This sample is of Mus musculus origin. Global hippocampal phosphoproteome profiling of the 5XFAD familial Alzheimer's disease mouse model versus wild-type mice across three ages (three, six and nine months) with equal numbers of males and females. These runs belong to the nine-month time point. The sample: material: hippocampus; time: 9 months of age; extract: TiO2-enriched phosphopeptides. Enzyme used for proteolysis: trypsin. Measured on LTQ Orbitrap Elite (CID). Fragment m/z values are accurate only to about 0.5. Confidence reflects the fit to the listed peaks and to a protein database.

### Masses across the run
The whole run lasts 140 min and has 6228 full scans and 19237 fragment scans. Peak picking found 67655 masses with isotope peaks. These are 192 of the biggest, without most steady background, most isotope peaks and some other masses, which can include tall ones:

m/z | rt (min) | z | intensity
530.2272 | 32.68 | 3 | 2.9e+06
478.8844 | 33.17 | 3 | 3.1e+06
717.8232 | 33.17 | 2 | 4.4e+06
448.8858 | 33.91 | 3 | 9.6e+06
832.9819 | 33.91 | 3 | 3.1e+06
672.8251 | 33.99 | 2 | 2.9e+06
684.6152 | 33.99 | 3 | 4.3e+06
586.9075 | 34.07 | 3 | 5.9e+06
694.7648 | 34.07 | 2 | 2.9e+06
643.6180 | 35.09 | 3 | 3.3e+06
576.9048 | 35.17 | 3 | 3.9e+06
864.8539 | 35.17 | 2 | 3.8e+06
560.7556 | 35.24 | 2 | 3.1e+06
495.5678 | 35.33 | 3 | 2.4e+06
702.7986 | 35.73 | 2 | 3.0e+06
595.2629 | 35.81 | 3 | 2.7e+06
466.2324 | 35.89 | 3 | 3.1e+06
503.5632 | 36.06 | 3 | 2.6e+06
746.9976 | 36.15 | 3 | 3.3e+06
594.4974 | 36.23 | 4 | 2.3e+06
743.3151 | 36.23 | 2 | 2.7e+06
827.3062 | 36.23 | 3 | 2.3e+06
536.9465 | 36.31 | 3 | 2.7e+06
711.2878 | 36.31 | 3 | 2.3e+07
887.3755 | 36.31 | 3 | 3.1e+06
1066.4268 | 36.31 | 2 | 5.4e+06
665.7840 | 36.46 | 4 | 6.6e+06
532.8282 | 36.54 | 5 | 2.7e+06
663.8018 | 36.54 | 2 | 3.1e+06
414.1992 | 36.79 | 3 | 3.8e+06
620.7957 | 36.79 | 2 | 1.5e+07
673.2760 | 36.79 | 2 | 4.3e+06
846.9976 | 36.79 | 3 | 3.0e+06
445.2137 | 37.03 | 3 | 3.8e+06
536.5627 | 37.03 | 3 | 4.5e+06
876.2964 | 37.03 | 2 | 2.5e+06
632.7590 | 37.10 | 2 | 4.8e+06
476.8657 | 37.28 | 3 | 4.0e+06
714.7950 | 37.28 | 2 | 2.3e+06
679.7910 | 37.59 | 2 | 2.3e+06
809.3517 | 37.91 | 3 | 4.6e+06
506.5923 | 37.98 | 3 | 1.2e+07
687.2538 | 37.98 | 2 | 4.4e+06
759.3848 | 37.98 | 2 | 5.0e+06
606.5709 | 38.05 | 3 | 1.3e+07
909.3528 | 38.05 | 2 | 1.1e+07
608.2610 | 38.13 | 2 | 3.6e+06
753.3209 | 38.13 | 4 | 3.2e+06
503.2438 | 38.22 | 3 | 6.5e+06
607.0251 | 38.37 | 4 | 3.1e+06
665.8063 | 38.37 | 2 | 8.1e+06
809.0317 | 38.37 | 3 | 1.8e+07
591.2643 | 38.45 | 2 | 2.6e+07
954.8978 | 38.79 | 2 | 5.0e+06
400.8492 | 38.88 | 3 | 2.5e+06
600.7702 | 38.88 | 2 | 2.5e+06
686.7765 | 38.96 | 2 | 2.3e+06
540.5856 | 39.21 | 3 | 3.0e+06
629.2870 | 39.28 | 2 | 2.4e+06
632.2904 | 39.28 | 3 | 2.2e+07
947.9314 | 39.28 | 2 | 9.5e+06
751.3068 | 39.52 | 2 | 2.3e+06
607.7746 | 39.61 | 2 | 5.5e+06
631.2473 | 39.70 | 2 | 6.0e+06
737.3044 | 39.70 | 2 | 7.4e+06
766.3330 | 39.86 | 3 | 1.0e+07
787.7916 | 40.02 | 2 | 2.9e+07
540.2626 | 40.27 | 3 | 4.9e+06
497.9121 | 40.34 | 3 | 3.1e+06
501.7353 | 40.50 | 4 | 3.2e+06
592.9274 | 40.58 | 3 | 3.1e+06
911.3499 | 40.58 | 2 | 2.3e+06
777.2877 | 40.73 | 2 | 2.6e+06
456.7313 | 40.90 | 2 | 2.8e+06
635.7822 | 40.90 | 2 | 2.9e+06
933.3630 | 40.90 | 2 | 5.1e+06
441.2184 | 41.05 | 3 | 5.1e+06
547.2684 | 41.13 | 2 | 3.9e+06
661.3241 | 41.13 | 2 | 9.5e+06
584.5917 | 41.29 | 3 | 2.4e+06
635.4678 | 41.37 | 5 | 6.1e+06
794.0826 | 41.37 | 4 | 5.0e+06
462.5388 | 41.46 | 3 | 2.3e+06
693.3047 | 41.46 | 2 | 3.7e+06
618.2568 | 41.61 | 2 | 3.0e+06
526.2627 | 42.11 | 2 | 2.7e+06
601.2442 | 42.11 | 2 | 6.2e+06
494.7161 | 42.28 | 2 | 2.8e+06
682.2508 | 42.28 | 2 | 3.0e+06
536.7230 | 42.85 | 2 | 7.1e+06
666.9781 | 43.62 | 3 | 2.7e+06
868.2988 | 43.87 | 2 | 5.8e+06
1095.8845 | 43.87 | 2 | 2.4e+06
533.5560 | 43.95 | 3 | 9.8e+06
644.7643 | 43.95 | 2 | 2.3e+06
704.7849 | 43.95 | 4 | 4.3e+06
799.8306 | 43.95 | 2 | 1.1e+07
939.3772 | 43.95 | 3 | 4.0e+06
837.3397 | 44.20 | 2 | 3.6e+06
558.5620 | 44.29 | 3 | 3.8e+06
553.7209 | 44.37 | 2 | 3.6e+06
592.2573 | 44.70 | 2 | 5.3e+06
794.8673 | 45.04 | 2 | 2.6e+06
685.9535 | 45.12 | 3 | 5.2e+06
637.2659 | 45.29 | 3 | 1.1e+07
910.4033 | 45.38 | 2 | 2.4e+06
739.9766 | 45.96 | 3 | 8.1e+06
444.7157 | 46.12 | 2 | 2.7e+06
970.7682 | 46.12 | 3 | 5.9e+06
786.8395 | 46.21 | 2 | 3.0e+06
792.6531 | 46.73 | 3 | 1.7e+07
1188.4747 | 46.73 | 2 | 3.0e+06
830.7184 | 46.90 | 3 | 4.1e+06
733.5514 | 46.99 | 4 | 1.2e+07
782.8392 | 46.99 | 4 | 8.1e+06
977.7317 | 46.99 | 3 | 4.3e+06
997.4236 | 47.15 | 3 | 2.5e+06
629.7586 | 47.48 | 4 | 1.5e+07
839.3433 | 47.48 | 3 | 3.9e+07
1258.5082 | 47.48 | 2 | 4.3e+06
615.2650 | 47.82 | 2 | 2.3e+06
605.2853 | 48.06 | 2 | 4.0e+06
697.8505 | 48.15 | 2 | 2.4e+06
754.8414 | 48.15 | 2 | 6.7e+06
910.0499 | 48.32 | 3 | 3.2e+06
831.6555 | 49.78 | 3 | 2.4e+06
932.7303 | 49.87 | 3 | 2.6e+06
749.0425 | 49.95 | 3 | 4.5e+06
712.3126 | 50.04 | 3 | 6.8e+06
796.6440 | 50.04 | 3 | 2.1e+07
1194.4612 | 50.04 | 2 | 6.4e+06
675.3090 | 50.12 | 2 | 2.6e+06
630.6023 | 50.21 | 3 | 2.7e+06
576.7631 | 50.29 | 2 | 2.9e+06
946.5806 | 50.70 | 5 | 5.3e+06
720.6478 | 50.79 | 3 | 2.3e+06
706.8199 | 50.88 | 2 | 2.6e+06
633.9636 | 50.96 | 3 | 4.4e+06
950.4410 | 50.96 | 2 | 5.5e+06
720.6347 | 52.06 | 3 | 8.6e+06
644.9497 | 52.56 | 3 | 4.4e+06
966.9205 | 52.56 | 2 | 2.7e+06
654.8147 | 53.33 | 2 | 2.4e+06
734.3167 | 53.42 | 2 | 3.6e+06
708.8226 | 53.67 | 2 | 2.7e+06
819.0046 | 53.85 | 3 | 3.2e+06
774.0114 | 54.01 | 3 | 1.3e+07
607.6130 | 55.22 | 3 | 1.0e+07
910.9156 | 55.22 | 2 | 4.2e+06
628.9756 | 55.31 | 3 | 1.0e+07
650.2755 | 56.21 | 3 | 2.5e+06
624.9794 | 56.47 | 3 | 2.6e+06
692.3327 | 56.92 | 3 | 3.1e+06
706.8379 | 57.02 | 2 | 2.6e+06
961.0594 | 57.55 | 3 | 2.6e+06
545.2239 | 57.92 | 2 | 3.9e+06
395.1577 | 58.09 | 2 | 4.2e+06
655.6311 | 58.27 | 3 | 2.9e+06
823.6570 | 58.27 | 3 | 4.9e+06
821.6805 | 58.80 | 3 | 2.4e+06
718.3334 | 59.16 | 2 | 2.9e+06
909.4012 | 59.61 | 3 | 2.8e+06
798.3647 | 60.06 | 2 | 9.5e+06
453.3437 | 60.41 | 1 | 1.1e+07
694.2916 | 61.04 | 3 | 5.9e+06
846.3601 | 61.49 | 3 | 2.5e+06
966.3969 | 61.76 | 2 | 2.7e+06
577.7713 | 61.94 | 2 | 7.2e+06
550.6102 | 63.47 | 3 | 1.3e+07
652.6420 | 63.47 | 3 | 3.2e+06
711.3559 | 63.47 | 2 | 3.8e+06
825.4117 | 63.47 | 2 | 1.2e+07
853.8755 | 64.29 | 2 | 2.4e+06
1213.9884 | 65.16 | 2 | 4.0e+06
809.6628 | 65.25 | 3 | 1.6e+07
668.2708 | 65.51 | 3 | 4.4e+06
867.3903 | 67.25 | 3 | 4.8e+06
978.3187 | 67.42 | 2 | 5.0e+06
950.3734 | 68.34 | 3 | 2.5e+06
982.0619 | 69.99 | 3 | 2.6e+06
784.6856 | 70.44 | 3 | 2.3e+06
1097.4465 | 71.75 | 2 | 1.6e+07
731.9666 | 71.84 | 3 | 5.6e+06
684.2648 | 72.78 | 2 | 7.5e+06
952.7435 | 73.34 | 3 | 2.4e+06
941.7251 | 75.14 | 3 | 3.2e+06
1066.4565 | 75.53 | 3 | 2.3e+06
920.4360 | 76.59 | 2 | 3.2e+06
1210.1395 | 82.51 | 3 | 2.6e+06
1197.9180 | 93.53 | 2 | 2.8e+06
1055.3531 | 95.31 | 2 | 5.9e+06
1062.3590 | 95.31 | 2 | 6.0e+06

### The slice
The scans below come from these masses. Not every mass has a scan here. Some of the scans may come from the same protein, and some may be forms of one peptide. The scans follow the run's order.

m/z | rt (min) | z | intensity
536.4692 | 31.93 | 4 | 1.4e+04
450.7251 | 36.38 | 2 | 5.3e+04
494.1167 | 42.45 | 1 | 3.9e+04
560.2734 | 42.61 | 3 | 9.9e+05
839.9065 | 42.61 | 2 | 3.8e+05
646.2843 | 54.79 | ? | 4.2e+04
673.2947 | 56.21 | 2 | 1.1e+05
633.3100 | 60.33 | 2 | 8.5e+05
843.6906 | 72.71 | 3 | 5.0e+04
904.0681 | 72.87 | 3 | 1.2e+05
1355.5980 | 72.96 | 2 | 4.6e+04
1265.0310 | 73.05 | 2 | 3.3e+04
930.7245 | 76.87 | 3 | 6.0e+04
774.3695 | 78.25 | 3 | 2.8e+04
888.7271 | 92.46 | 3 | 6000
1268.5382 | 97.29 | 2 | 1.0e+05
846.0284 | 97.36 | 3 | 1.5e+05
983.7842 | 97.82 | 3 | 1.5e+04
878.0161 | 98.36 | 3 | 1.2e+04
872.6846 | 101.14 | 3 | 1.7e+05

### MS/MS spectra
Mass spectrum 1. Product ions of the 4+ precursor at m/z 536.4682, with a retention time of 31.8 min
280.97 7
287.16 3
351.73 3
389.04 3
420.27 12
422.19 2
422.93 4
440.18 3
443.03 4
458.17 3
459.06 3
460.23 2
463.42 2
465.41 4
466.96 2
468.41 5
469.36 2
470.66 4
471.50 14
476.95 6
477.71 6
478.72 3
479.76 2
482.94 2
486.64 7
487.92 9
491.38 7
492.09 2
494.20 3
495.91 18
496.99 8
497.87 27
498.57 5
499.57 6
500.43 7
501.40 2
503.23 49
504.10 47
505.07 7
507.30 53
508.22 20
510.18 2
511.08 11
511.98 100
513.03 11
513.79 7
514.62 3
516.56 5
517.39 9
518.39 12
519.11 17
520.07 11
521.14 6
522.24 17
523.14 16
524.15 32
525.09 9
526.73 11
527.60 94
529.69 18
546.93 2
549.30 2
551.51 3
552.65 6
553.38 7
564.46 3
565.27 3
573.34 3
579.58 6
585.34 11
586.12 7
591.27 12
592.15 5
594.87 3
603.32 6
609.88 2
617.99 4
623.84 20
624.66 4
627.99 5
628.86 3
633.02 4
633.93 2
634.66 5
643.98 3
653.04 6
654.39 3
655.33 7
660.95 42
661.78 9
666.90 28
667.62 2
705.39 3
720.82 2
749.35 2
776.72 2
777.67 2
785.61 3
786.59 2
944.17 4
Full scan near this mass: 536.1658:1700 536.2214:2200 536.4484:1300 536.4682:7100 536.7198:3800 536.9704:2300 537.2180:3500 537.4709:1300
Peak identities: 511.98 = prec-H3PO4(4+), 524.15 = b14(3+), 666.90 = y17(3+), 623.84 = y16(3+) or y11-H2O(2+), 529.69 = y14(3+), 420.27 = y7(2+), 585.34 = y15(3+), 603.32 = b12-H3PO4(2+), 573.34 = y5, 458.17 = b5-H3PO4, 389.04 = b4
Leading candidate: GSEDS[Phospho]PPKHSSNHESHSSR isolated at M+1 55%
Protein: Phosphatidylserine synthase 1 (Ptdss1, Q99LH2), if the peptide is right

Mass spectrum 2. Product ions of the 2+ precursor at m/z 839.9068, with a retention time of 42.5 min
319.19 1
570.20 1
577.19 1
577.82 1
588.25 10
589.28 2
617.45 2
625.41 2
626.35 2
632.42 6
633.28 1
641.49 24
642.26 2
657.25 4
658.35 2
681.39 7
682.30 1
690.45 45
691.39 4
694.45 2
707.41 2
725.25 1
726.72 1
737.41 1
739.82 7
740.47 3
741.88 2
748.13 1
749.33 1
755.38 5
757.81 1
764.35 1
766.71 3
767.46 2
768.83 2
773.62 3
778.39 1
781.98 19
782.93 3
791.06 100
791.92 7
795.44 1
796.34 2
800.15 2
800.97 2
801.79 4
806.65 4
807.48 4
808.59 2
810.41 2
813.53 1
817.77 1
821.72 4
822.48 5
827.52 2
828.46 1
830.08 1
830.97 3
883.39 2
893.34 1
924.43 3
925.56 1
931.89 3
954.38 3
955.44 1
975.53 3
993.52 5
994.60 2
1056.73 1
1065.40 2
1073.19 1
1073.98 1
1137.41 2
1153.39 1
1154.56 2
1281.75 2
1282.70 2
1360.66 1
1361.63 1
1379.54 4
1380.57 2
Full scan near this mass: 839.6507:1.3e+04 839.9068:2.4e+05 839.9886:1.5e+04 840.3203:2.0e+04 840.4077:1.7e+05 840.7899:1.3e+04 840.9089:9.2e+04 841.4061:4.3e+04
Peak identities: 791.06 = prec-H3PO4(2+), 690.45 = y13(2+), 641.49 = y13-H3PO4(2+), 588.25 = y6, 739.82 = y14(2+), 993.52 = b10-H3PO4, 755.38 = y7, 1379.54 = y13, 657.25 = y7-H3PO4, 954.38 = y9, 830.97 = prec-H2O(2+), 924.43 = b9, 883.39 = y8, 796.34 = b8, 994.60 = b10-H3PO4 M+1, 589.28 = y6 M+1, 658.35 = y7-H3PO4 M+1, 925.56 = b9 M+1, 955.44 = y9 M+1
Leading candidate: VTVPEAQAKS[Phospho]PTAGDK 98%
Protein: Sodium/potassium/calcium exchanger 2 (Slc24a2, Q8BUN9)

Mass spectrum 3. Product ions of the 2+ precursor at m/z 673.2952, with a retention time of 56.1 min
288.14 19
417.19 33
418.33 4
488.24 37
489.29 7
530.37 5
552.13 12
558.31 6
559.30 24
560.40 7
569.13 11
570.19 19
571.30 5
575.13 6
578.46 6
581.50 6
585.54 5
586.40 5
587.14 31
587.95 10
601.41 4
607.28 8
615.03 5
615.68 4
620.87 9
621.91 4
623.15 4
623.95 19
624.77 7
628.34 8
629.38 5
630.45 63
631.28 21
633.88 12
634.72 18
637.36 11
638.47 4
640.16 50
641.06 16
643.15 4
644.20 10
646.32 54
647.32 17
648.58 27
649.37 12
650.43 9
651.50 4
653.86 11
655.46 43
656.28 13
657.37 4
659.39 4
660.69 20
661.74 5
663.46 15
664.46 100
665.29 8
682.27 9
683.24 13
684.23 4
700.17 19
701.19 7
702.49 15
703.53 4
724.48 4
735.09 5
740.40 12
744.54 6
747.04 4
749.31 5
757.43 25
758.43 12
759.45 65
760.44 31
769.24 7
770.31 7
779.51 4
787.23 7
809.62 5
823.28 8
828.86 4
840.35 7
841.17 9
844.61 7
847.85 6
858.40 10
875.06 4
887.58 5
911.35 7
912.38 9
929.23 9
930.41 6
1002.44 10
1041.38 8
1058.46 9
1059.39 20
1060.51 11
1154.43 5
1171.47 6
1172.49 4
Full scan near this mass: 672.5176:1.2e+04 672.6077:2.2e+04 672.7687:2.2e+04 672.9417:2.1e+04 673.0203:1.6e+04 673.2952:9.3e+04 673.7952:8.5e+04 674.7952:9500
Peak identities: 664.46 = prec-H2O(2+), 759.45 = y7, 646.32 = y6, 488.24 = y4, 417.19 = y3, 587.14 = b5, 760.44 = y7 M+1, 559.30 = y5, 1059.39 = y9, 700.17 = b6, 288.14 = y2, 647.32 = y6 M+1, 683.24 = b6-NH3, 569.13 = b5-H2O, 1060.51 = y9 M+1, 587.95 = b5 M+1, 858.40 = b8, 1002.44 = y8, 682.27 = b6-H2O, 929.23 = b9, 841.17 = b8-NH3, 1058.46 = b10, 1041.38 = b10-NH3 or y9-H2O, 628.34 = y6-H2O, 489.29 = y4 M+1, 911.35 = b9-H2O, 560.40 = y5 M+1, 787.23 = b7, 701.19 = b6 M+1, 769.24 = b7-H2O, 1171.47 = b11, 930.41 = b9 M+1, 1154.43 = b11-NH3, 684.23 = b6-NH3 M+1, 418.33 = y3 M+1, 1172.49 = b11 M+1
Leading candidate: DGNGY[Phospho]ISAAELR 99%
Protein: Calmodulin-1 (Calm1, P0DP26)

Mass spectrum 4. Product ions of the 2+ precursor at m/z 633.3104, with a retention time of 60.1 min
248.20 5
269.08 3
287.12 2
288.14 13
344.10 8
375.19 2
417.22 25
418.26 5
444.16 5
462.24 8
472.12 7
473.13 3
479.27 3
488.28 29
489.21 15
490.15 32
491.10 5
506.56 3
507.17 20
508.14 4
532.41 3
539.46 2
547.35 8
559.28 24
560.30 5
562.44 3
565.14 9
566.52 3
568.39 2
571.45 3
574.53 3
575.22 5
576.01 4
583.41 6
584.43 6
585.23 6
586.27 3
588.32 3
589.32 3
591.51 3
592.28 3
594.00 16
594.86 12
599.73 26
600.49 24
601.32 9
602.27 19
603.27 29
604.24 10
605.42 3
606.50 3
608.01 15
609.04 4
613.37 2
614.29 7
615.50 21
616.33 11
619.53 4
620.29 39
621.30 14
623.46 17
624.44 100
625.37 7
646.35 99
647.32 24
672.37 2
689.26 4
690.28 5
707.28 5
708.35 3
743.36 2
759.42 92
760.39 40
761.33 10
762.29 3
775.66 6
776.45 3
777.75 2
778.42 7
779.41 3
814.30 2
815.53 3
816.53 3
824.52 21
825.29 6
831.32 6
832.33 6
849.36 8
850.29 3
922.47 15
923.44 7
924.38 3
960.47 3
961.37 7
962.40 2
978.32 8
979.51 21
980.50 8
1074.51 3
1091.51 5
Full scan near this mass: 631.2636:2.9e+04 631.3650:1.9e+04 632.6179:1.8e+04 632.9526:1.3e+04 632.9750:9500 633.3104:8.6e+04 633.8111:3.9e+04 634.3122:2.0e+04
Against scan 3, the neutral mass is about 79.97 Da lighter. Shared peaks include that scan's y2, y3, y4, y5, y6 and y7. Moved by the same mass: that scan's b5 to 507.17, b6 to 620.29, b7 to 707.28, b8 to 778.42, b9 to 849.36.
Peak identities: 624.44 = prec-H2O(2+), 646.35 = y6, 759.42 = y7, 760.39 = y7 M+1, 620.29 = b6, 490.15 = b5-NH3 or y9(2+), 488.28 = y4, 603.27 = b6-NH3, 417.22 = y3, 647.32 = y6 M+1, 559.28 = y5, 979.51 = y9, 507.17 = b5, 602.27 = b6-H2O, 922.47 = y8, 621.30 = b6 M+1, 288.14 = y2, 604.24 = b6-NH3 M+1, 849.36 = b9, 547.35 = y10(2+), 980.50 = y9 M+1, 978.32 = b10, 344.10 = b4, 778.42 = b8, 923.44 = y8 M+1, 961.37 = b10-NH3, 832.33 = b9-NH3, 831.32 = b9-H2O, 1091.51 = b11, 560.30 = y5 M+1, 707.28 = b7, 690.28 = b7-NH3, 418.26 = y3 M+1, 689.26 = b7-H2O, 508.14 = b5 M+1, 708.35 = b7 M+1, 592.28 = a6, 850.29 = b9 M+1, 1074.51 = b11-NH3, 779.41 = b8 M+1, 479.27 = a5, 960.47 = b10-H2O, 269.08 = b3-H2O, 287.12 = b3
Leading candidate: DGNGYISAAELR 99%
Protein: Calmodulin-1 (Calm1, P0DP26)

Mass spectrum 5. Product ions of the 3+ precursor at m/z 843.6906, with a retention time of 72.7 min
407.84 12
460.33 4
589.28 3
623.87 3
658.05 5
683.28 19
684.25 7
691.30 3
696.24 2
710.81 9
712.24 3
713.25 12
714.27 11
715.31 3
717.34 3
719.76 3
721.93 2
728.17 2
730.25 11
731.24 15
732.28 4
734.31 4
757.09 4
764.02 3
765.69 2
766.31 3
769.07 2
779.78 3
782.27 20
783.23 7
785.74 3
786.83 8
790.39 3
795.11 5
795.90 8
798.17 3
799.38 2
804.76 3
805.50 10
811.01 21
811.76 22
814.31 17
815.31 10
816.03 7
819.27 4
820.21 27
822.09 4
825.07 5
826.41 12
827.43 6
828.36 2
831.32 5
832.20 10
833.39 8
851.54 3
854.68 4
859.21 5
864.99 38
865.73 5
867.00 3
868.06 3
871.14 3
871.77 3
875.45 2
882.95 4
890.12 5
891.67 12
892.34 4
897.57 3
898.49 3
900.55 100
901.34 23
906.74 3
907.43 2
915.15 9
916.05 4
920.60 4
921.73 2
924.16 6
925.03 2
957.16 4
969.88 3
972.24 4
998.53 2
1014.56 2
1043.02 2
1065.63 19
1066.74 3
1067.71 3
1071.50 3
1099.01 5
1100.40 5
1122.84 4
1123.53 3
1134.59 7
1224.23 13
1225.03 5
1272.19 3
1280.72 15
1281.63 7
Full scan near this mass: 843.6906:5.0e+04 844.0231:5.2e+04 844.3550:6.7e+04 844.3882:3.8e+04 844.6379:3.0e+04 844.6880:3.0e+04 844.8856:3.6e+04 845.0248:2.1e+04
Peak identities: 900.55 = y17(2+), 811.01 = prec-H3PO4(3+), 683.28 = y6, 713.25 = b7-NH3, 730.25 = b7, 710.81 = y14-H2O(2+), 915.15 = b18-H2O(2+), 684.25 = y6 M+1, 897.57 = y8
Leading candidate: ENGSDNLPPS[Phospho]PGSGDQTLPDHAPF 85%
Protein: Tumor protein D54 (Tpd52l2, Q9CYZ2)

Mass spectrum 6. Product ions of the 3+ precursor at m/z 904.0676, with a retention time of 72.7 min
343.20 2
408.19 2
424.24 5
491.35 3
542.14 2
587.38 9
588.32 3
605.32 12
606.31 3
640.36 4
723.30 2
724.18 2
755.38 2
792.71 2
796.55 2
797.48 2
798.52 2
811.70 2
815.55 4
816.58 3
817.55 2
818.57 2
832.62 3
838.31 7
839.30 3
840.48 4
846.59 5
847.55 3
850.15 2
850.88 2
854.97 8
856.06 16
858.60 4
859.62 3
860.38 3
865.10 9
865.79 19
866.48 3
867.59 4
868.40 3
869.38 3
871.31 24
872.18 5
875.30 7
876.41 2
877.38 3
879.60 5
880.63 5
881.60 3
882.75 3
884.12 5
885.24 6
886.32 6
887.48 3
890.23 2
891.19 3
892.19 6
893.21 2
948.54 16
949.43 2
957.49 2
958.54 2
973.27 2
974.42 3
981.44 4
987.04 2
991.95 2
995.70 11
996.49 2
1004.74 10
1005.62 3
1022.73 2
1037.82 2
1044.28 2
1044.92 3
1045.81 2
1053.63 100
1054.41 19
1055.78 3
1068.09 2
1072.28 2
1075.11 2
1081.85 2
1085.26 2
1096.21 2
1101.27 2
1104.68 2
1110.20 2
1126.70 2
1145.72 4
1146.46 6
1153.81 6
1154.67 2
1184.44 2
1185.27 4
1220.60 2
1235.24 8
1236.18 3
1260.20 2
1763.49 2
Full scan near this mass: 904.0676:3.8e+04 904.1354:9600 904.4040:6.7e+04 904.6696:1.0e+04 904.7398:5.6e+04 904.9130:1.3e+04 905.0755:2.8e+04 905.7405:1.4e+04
Peak identities: 1053.63 = y21(2+), 871.31 = prec-H3PO4(3+), 865.79 = b18(2+), 856.06 = y18-H3PO4(2+), 948.54 = y19(2+), 605.32 = b6, 995.70 = y20-H2O(2+), 1004.74 = y20(2+) or y21-H3PO4(2+), 587.38 = b6-H2O, 1235.24 = y24(2+), 1146.46 = b11, 840.48 = y17(2+), 981.44 = y9, 815.55 = b8, 640.36 = y6, 606.31 = b6 M+1, 588.32 = b6-H2O M+1, 491.35 = y9(2+), 1184.44 = b24(2+)
Leading candidate: GAIYSIPISEDGGGGSS[Phospho]TPEDPAEAPR 40%; or GAIYSIPISEDGGGGS[Phospho]STPEDPAEAPR 35%; or GAIYSIPISEDGGGGSST[Phospho]PEDPAEAPR 20%
These differ only in where the modification sits.
Protein: Brevican core protein (Bcan, Q61361)

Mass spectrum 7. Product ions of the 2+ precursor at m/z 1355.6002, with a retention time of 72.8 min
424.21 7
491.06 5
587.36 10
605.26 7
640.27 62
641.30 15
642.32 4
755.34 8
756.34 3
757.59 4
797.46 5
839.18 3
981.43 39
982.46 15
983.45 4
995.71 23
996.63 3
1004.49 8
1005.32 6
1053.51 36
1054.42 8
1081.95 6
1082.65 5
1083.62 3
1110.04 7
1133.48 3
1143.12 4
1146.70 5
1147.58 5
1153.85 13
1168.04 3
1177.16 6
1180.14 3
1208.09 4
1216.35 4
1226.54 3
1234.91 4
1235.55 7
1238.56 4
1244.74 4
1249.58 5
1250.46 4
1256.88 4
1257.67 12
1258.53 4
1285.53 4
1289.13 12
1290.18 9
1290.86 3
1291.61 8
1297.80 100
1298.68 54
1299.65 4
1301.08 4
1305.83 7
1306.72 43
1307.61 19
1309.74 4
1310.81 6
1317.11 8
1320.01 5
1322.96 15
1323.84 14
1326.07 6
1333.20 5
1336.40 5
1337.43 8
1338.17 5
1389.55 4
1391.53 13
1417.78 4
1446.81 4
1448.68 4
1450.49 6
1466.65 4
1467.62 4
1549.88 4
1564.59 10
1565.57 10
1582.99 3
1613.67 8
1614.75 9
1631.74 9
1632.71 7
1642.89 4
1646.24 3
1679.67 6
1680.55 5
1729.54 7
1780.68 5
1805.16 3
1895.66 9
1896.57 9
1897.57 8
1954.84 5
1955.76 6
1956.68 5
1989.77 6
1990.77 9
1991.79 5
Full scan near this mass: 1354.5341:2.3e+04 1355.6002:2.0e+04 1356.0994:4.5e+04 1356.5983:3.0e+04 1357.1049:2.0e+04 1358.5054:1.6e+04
Peak identities: 640.27 = y6, 1306.72 = prec-H3PO4(2+), 981.43 = y9, 1053.51 = y21(2+), 982.46 = y9 M+1, 641.30 = y6 M+1, 1153.85 = y23(2+), 1564.59 = y16, 587.36 = b6-H2O, 1565.57 = y16 M+1, 1990.77 = y20-H2O, 1631.74 = b18-H3PO4, 1896.57 = y19 M+1, 1895.66 = y19, 1004.49 = y21-H3PO4(2+), 755.34 = y7, 1291.61 = y25(2+), 1110.04 = y22(2+), 605.26 = b6, 1632.71 = b18-H3PO4 M+1, 1679.67 = y17, 1450.49 = y14, 1680.55 = y17 M+1, 1336.40 = y12, 1146.70 = b11, 1249.58 = y11, 797.46 = b8-H2O, 1082.65 = y10, 1238.56 = y12-H3PO4, 1250.46 = y11 M+1, 1466.65 = y16-H3PO4, 1467.62 = y16-H3PO4 M+1, 1083.62 = y10 M+1, 756.34 = y7 M+1
Leading candidate: GAIYSIPISEDGGGGSS[Phospho]TPEDPAEAPR 70%; or GAIYSIPISEDGGGGSST[Phospho]PEDPAEAPR 20%; or GAIYSIPISEDGGGGS[Phospho]STPEDPAEAPR 10%
These differ only in where the modification sits.
Protein: Brevican core protein (Bcan, Q61361)

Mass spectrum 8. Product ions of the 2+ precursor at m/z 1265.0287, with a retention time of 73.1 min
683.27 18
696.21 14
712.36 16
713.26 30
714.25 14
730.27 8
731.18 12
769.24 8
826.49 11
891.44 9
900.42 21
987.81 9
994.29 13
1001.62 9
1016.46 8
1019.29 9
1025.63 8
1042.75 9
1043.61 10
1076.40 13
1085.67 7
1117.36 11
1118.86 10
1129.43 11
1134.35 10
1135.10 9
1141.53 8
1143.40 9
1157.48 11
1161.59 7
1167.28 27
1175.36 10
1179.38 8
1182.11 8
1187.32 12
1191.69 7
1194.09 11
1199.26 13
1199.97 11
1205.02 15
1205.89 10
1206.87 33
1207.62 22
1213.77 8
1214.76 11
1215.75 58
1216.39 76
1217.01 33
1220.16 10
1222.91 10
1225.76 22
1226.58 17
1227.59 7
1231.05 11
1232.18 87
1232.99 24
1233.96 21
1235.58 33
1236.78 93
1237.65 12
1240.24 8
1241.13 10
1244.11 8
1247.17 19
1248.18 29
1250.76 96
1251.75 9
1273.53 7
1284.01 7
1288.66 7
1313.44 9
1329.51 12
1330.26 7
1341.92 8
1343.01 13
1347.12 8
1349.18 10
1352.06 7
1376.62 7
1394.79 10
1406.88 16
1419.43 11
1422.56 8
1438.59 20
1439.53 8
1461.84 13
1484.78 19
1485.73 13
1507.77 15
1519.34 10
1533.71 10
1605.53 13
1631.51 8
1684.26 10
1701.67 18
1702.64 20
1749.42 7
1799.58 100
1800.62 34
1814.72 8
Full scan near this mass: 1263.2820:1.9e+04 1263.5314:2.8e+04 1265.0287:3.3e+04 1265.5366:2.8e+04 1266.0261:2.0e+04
Same neutral mass as scan 5, at another charge and at about the same time. Shared peaks include that scan's b7, y6 and y17(2+).
Peak identities: 1799.58 = y17, 1216.39 = prec-H3PO4(2+), 1800.62 = y17 M+1, 713.26 = b7-NH3, 900.42 = y17(2+), 1438.59 = y14, 683.27 = y6, 1701.67 = y17-H3PO4, 712.36 = b7-H2O, 1507.77 = y15-H3PO4, 714.25 = b7-NH3 M+1, 1605.53 = y15, 1143.40 = y22(2+), 730.27 = b7, 1025.63 = y9, 1814.72 = y18-H3PO4, 1439.53 = y14 M+1, 1179.38 = y11-H2O, 1191.69 = y23-H2O(2+)
Leading candidate: ENGSDNLPPS[Phospho]PGSGDQTLPDHAPF 80%; or ENGSDNLPPSPGS[Phospho]GDQTLPDHAPF 5%
These differ only in where the modification sits.
Protein: Tumor protein D54 (Tpd52l2, Q9CYZ2)

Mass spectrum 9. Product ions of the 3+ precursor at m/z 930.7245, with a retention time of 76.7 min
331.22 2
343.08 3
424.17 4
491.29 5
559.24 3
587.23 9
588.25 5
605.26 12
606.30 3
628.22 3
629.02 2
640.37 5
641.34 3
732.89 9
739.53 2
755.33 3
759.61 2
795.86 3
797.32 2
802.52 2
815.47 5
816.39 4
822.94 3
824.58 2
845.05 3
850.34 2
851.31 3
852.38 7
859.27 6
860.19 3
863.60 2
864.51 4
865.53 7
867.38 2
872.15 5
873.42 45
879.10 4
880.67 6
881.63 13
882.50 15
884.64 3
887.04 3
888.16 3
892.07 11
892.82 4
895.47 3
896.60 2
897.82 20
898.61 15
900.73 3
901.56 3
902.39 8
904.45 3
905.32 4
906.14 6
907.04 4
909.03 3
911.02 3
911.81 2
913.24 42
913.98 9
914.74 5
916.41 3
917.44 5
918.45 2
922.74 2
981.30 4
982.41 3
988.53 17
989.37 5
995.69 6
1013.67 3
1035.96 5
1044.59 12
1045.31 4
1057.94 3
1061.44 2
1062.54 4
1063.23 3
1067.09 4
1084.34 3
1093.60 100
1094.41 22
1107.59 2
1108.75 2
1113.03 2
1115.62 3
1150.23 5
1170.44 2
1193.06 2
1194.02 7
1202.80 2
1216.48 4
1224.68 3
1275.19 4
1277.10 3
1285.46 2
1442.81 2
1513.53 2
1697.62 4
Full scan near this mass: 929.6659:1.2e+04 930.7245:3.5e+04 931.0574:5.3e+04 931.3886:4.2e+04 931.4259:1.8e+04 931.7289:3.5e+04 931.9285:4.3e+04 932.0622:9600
Peak identities: 1093.60 = y21(2+), 988.53 = y19(2+), 605.26 = b6, 1044.59 = y21-H3PO4(2+) or y20(2+), 587.23 = b6-H2O, 902.39 = b9, 640.37 = y6, 815.47 = b8, 588.25 = b6-H2O M+1, 981.30 = y9, 1275.19 = y24(2+), 822.94 = y16(2+), 755.33 = y7, 982.41 = y9 M+1, 606.30 = b6 M+1, 343.08 = y3
Leading candidate: GAIYSIPISEDGGGGS[Phospho]ST[Phospho]PEDPAEAPR 30%; or GAIYSIPISEDGGGGS[Phospho]S[Phospho]TPEDPAEAPR 25%; or GAIYSIPISEDGGGGSS[Phospho]T[Phospho]PEDPAEAPR 25%; or GAIYSIPIS[Phospho]EDGGGGSS[Phospho]TPEDPAEAPR 5%
These differ only in where the modification sits.
Protein: Brevican core protein (Bcan, Q61361)

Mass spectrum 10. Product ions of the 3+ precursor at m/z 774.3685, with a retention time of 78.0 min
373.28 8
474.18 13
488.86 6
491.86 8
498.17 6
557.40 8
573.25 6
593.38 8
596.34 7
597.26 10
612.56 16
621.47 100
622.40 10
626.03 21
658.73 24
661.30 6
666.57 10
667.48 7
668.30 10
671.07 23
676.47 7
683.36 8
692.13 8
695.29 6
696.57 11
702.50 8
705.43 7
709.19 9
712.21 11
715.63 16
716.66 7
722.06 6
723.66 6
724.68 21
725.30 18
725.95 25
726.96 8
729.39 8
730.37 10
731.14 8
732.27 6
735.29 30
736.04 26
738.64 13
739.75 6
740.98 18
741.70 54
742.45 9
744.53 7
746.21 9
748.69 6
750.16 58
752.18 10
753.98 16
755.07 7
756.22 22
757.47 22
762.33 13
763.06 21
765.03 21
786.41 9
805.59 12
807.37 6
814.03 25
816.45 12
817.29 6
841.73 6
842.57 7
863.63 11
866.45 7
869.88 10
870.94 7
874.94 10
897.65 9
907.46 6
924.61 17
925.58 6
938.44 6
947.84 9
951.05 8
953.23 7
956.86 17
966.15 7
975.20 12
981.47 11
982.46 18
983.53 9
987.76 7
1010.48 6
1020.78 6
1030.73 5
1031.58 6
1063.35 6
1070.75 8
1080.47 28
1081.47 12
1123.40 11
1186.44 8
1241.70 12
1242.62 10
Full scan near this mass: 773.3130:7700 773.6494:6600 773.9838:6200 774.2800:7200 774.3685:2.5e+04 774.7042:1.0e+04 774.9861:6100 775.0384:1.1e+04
Peak identities: 621.47 = y11(2+), 741.70 = prec-H3PO4(3+), 1080.47 = b10, 814.03 = y15(2+), 671.07 = y12(2+), 982.46 = b10-H3PO4, 924.61 = b17(2+), 956.86 = y18(2+), 474.18 = y4, 816.45 = y7, 1241.70 = y11, 1081.47 = b10 M+1, 975.20 = b18(2+), 863.63 = y16(2+), 981.47 = b9, 597.26 = b6-H3PO4 or b12-H3PO4(2+), 668.30 = b7-H3PO4, 874.94 = b16(2+), 1242.62 = y11 M+1, 983.53 = b10-H3PO4 M+1, 491.86 = b10-H3PO4(2+), 373.28 = y3, 702.50 = y6, 596.34 = b5, 498.17 = b5-H3PO4, 695.29 = b6, 573.25 = y5, 817.29 = y7 M+1, 1030.73 = y9
Leading candidate: S[Phospho]LEGEVASQVPNTLNEVTPEK 98%
Protein: Reticulon-3 (Rtn3, Q9ES97)

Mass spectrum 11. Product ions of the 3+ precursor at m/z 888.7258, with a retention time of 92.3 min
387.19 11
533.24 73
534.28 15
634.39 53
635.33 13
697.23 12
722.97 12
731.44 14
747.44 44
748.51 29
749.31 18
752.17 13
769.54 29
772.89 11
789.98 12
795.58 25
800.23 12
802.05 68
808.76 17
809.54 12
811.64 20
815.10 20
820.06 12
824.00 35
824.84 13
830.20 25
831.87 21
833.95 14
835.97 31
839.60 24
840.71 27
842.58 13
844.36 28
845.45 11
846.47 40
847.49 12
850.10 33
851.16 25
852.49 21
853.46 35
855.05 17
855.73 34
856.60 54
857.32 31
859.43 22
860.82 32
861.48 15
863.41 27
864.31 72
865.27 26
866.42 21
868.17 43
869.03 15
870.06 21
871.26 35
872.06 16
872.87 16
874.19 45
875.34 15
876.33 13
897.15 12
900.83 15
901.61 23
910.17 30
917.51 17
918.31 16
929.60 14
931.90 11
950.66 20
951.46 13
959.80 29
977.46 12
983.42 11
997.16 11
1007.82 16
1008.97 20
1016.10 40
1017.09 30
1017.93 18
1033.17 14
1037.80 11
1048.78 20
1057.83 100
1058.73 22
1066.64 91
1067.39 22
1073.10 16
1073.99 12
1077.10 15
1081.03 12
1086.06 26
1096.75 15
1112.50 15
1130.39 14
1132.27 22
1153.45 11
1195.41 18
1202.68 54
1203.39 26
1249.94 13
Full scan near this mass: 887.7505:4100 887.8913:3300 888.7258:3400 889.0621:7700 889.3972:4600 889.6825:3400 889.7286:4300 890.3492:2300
Peak identities: 1066.64 = b19(2+), 533.24 = y5, 634.39 = y6, 874.19 = b15(2+), 747.44 = y7, 846.47 = y8, 860.82 = b16-H3PO4(2+), 910.17 = b16(2+), 917.51 = y9, 808.76 = b14(2+), 1073.10 = y20(2+), 534.28 = y5 M+1, 752.17 = y14(2+) or b13(2+), 847.49 = y8 M+1, 977.46 = b9-H2O
Leading candidate: KYVEDTDGSS[Phospho]PEDLMAVLTGAEEK 65%; or KYVEDTDGS[Phospho]SPEDLMAVLTGAEEK 25%; or KYVEDT[Phospho]DGSSPEDLMAVLTGAEEK 10%
These differ only in where the modification sits.
Protein: Reticulon-3 (Rtn3, Q9ES97)

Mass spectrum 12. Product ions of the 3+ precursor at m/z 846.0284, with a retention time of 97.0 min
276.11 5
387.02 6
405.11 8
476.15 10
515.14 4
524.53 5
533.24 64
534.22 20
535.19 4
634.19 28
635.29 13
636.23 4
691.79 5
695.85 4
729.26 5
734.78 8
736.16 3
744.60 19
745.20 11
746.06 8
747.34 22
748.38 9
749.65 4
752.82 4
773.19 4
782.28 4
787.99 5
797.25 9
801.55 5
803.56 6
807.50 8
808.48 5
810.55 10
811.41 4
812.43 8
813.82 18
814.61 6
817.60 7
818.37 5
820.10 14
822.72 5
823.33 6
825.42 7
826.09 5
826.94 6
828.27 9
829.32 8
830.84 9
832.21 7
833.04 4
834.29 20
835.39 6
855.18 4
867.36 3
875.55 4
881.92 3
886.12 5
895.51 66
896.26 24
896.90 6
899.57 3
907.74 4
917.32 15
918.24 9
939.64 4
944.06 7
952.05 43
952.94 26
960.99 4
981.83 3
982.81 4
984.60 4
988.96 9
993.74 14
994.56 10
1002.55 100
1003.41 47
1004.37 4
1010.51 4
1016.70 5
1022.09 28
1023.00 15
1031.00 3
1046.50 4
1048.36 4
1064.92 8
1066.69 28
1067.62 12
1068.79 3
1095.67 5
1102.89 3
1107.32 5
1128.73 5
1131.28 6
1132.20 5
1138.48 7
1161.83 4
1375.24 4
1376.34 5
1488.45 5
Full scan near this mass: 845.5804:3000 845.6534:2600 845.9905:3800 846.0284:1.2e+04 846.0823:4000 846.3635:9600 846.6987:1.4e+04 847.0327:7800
Peak identities: 1002.55 = b18(2+), 895.51 = b16(2+), 533.24 = y5, 952.05 = b17(2+), 634.19 = y6, 1022.09 = b19-H2O(2+), 1066.69 = b20(2+), 747.34 = y7, 534.22 = y5 M+1, 744.60 = b13(2+), 917.32 = y9, 635.29 = y6 M+1, 810.55 = b14(2+), 476.15 = y4, 918.24 = y9 M+1, 797.25 = b15-H3PO4(2+), 748.38 = y7 M+1, 405.11 = y3, 1131.28 = b10, 1132.20 = b10 M+1, 729.26 = y7-H2O, 276.11 = y2, 1488.45 = b13, 515.14 = y5-H2O, 695.85 = b13-H3PO4(2+), 867.36 = b8, 981.83 = b19-H3PO4(2+), 1031.00 = b19(2+)
Leading candidate: YVEDTDGSS[Phospho]PEDLMAVLTGAEEK 95%
Protein: Reticulon-3 (Rtn3, Q9ES97)

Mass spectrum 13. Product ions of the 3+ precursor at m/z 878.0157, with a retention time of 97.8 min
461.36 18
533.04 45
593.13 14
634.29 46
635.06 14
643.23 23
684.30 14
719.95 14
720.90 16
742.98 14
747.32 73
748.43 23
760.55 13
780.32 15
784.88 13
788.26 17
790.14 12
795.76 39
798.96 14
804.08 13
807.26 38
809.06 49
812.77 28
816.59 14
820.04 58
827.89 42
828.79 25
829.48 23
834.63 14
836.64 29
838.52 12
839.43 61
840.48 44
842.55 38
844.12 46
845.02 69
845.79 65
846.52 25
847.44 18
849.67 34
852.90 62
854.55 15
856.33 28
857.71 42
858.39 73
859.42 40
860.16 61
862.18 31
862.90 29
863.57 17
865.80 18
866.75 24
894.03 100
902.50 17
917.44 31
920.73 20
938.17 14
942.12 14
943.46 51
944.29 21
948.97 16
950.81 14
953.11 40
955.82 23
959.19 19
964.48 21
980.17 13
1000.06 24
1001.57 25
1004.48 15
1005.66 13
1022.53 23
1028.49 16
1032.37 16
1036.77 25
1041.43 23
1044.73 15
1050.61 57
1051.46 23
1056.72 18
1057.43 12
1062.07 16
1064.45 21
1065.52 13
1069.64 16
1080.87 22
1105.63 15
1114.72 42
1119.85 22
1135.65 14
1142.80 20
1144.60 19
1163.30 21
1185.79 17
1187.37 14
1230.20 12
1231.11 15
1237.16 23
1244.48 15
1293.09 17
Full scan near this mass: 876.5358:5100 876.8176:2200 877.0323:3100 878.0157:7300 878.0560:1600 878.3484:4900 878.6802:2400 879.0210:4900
Relative to scan 12, the neutral mass is about 95.96 Da heavier. Recurring here: scan 12's y5, y6, y7 and y9. Shifted by that mass, divided by the ion's charge: that scan's b14(2+) to 858.39, b16(2+) to 943.46, b17(2+) to 1000.06, b18(2+) to 1050.61, b20(2+) to 1114.72.
Peak identities: 894.03 = b15(2+), 858.39 = b14(2+), 747.32 = y7, 1050.61 = b18(2+), 943.46 = b16(2+), 634.29 = y6, 533.04 = y5, 1114.72 = b20(2+), 917.44 = y9, 1001.57 = b18-H3PO4(2+), 846.52 = y8, 1000.06 = b17(2+), 748.43 = y7 M+1, 1064.45 = y10, 847.44 = y8 M+1, 780.32 = b7, 950.81 = b17-H3PO4(2+), 784.88 = b13(2+)
Leading candidate: YVEDTDGS[Phospho]S[Phospho]PEDLM[Oxidation]AVLTGAEEK 60%; or YVEDT[Phospho]DGSS[Phospho]PEDLM[Oxidation]AVLTGAEEK 20%
These differ only in where the modification sits.
Protein: Reticulon-3 (Rtn3, Q9ES97), if the peptide is right

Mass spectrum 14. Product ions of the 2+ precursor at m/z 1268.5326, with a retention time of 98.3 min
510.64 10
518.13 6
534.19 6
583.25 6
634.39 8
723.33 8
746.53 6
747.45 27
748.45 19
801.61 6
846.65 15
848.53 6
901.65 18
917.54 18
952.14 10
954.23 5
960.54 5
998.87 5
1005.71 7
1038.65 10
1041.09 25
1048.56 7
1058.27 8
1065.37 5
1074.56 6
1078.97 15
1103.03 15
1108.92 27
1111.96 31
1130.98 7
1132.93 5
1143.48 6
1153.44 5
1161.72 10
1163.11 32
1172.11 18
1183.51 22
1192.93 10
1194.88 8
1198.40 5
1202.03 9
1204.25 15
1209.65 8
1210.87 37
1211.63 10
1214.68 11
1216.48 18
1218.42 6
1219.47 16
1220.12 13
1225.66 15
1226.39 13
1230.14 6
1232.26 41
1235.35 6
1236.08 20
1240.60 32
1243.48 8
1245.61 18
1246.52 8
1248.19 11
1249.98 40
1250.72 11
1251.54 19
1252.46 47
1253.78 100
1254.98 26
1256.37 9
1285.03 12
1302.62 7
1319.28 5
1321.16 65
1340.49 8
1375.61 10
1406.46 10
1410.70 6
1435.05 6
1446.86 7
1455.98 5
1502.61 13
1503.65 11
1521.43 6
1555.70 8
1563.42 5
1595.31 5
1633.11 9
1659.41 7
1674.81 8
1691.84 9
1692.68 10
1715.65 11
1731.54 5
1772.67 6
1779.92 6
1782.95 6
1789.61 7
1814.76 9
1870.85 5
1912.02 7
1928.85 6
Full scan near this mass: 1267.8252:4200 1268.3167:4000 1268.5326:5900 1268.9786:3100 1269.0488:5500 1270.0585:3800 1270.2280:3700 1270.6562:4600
Same neutral mass as scan 12, at another charge. Recurring here: that scan's y6, y7 and y9.
Peak identities: 747.45 = y7, 917.54 = y9, 1219.47 = prec-H3PO4(2+), 846.65 = y8, 1502.61 = y14, 1503.65 = y14 M+1, 1715.65 = y17-H3PO4, 1161.72 = y11, 1375.61 = b12, 1692.68 = b16-H3PO4 M+1, 1691.84 = b16-H3PO4, 723.33 = b6, 634.39 = y6, 1789.61 = b16, 1048.56 = y10, 1521.43 = b14-H3PO4, 1928.85 = y18, 1143.48 = y11-H2O
Leading candidate: YVEDTDGSS[Phospho]PEDLMAVLTGAEEK 70%; or YVEDTDGS[Phospho]SPEDLMAVLTGAEEK 20%
These differ only in where the modification sits.
Protein: Reticulon-3 (Rtn3, Q9ES97)

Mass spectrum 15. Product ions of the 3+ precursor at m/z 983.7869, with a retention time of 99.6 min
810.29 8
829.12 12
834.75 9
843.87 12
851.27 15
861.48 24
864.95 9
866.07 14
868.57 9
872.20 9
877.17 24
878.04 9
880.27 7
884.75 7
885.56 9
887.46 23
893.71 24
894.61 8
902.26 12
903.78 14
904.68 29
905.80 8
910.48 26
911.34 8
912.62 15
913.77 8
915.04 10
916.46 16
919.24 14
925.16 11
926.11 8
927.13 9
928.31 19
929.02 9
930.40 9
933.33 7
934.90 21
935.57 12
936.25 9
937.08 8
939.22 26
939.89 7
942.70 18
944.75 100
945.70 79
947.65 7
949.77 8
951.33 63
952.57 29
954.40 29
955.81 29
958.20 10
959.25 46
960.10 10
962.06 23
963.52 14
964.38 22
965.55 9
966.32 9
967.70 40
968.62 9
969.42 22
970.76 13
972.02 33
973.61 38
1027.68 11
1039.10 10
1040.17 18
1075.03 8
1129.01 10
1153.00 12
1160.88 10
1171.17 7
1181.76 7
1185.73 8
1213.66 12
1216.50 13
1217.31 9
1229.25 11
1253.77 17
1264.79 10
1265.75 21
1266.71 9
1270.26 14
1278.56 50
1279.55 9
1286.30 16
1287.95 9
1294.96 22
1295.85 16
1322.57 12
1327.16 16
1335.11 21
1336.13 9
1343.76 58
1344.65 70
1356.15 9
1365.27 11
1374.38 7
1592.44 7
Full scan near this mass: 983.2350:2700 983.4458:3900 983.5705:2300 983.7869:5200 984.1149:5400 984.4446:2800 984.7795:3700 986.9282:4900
Peak identities: no ion series assigned
Leading candidate: not identified

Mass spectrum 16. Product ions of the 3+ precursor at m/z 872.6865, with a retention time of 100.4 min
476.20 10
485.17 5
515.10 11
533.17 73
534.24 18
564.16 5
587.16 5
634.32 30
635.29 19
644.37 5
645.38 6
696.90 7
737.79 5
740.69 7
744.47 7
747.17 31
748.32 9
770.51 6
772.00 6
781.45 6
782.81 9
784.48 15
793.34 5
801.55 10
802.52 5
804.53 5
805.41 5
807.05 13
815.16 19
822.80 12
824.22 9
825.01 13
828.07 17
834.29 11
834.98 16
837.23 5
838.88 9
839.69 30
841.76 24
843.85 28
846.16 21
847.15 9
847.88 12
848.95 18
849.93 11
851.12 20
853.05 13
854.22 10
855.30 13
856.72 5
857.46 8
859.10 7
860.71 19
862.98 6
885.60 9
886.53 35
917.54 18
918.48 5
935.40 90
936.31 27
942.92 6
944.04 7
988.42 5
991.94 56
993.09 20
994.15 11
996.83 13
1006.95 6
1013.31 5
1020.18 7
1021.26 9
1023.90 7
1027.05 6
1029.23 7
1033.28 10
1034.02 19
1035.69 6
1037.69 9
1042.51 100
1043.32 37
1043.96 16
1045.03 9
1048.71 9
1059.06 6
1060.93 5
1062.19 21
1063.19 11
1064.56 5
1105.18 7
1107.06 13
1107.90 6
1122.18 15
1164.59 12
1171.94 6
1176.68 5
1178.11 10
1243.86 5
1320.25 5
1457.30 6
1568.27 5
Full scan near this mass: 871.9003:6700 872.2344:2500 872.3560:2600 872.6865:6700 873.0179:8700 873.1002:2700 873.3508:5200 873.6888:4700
Peak identities: 1042.51 = b18(2+), 935.40 = b16(2+), 533.17 = y5, 991.94 = b17(2+), 747.17 = y7, 634.32 = y6, 846.16 = y8, 917.54 = y9, 534.24 = y5 M+1, 1122.18 = b21-H3PO4(2+), 515.10 = y5-H2O, 476.20 = y4, 801.55 = b14-H3PO4(2+), 1033.28 = b18-H2O(2+), 847.15 = y8 M+1, 748.32 = y7 M+1, 1048.71 = y10, 942.92 = b17-H3PO4(2+), 918.48 = y9 M+1
Leading candidate: YVEDTDGS[Phospho]S[Phospho]PEDLMAVLTGAEEK 35%; or YVEDT[Phospho]DGSS[Phospho]PEDLMAVLTGAEEK 25%; or Y[Phospho]VEDTDGSS[Phospho]PEDLMAVLTGAEEK 15%; or Y[Phospho]VEDTDGS[Phospho]SPEDLMAVLTGAEEK 5%
These differ only in where the modification sits.
Protein: Reticulon-3 (Rtn3, Q9ES97), if the peptide is right

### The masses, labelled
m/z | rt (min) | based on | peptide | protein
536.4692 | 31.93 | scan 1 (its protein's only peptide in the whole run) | GSEDS[Phospho]PPKHSSNHESHSSR isolated at M+1 (uncertain) | Ptdss1, if the peptide is right (rests on one peptide)
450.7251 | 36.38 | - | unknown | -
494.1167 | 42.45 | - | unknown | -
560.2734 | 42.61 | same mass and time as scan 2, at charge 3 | VTVPEAQAKS[Phospho]PTAGDK | Slc24a2
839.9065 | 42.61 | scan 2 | VTVPEAQAKS[Phospho]PTAGDK | Slc24a2
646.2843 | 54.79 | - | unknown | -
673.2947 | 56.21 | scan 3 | DGNGY[Phospho]ISAAELR | Calm1
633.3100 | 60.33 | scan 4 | DGNGYISAAELR | Calm1
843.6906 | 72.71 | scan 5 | ENGSDNLPPS[Phospho]PGSGDQTLPDHAPF | Tpd52l2
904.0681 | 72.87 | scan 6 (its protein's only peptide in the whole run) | GAIYSIPISEDGGGGSS[Phospho]TPEDPAEAPR (site uncertain) | Bcan (rests on one peptide)
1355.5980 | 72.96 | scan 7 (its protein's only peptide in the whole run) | GAIYSIPISEDGGGGSS[Phospho]TPEDPAEAPR (site uncertain) | Bcan (rests on one peptide)
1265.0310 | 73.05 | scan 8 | ENGSDNLPPS[Phospho]PGSGDQTLPDHAPF (site uncertain) | Tpd52l2
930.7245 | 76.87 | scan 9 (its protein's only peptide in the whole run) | GAIYSIPISEDGGGGS[Phospho]ST[Phospho]PEDPAEAPR (site uncertain) | Bcan (rests on one peptide)
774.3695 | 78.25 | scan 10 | S[Phospho]LEGEVASQVPNTLNEVTPEK | Rtn3
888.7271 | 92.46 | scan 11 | KYVEDTDGSS[Phospho]PEDLMAVLTGAEEK (site uncertain) | Rtn3
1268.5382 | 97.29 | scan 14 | YVEDTDGSS[Phospho]PEDLMAVLTGAEEK (site uncertain) | Rtn3
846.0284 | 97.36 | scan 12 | YVEDTDGSS[Phospho]PEDLMAVLTGAEEK | Rtn3
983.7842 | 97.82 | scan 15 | unknown | -
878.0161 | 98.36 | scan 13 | YVEDTDGS[Phospho]S[Phospho]PEDLM[Oxidation]AVLTGAEEK (uncertain) | Rtn3, if the peptide is right
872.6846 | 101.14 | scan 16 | YVEDTDGS[Phospho]S[Phospho]PEDLMAVLTGAEEK (only a guess) | Rtn3, if the peptide is right

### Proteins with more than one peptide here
- Scans 10, 11, 12 and 14: 3 peptides of Reticulon-3 (Rtn3, Q9ES97). These scans cover residues 529-549 and 588-611 of its 964 residues. Scans 13 and 16 may belong here too.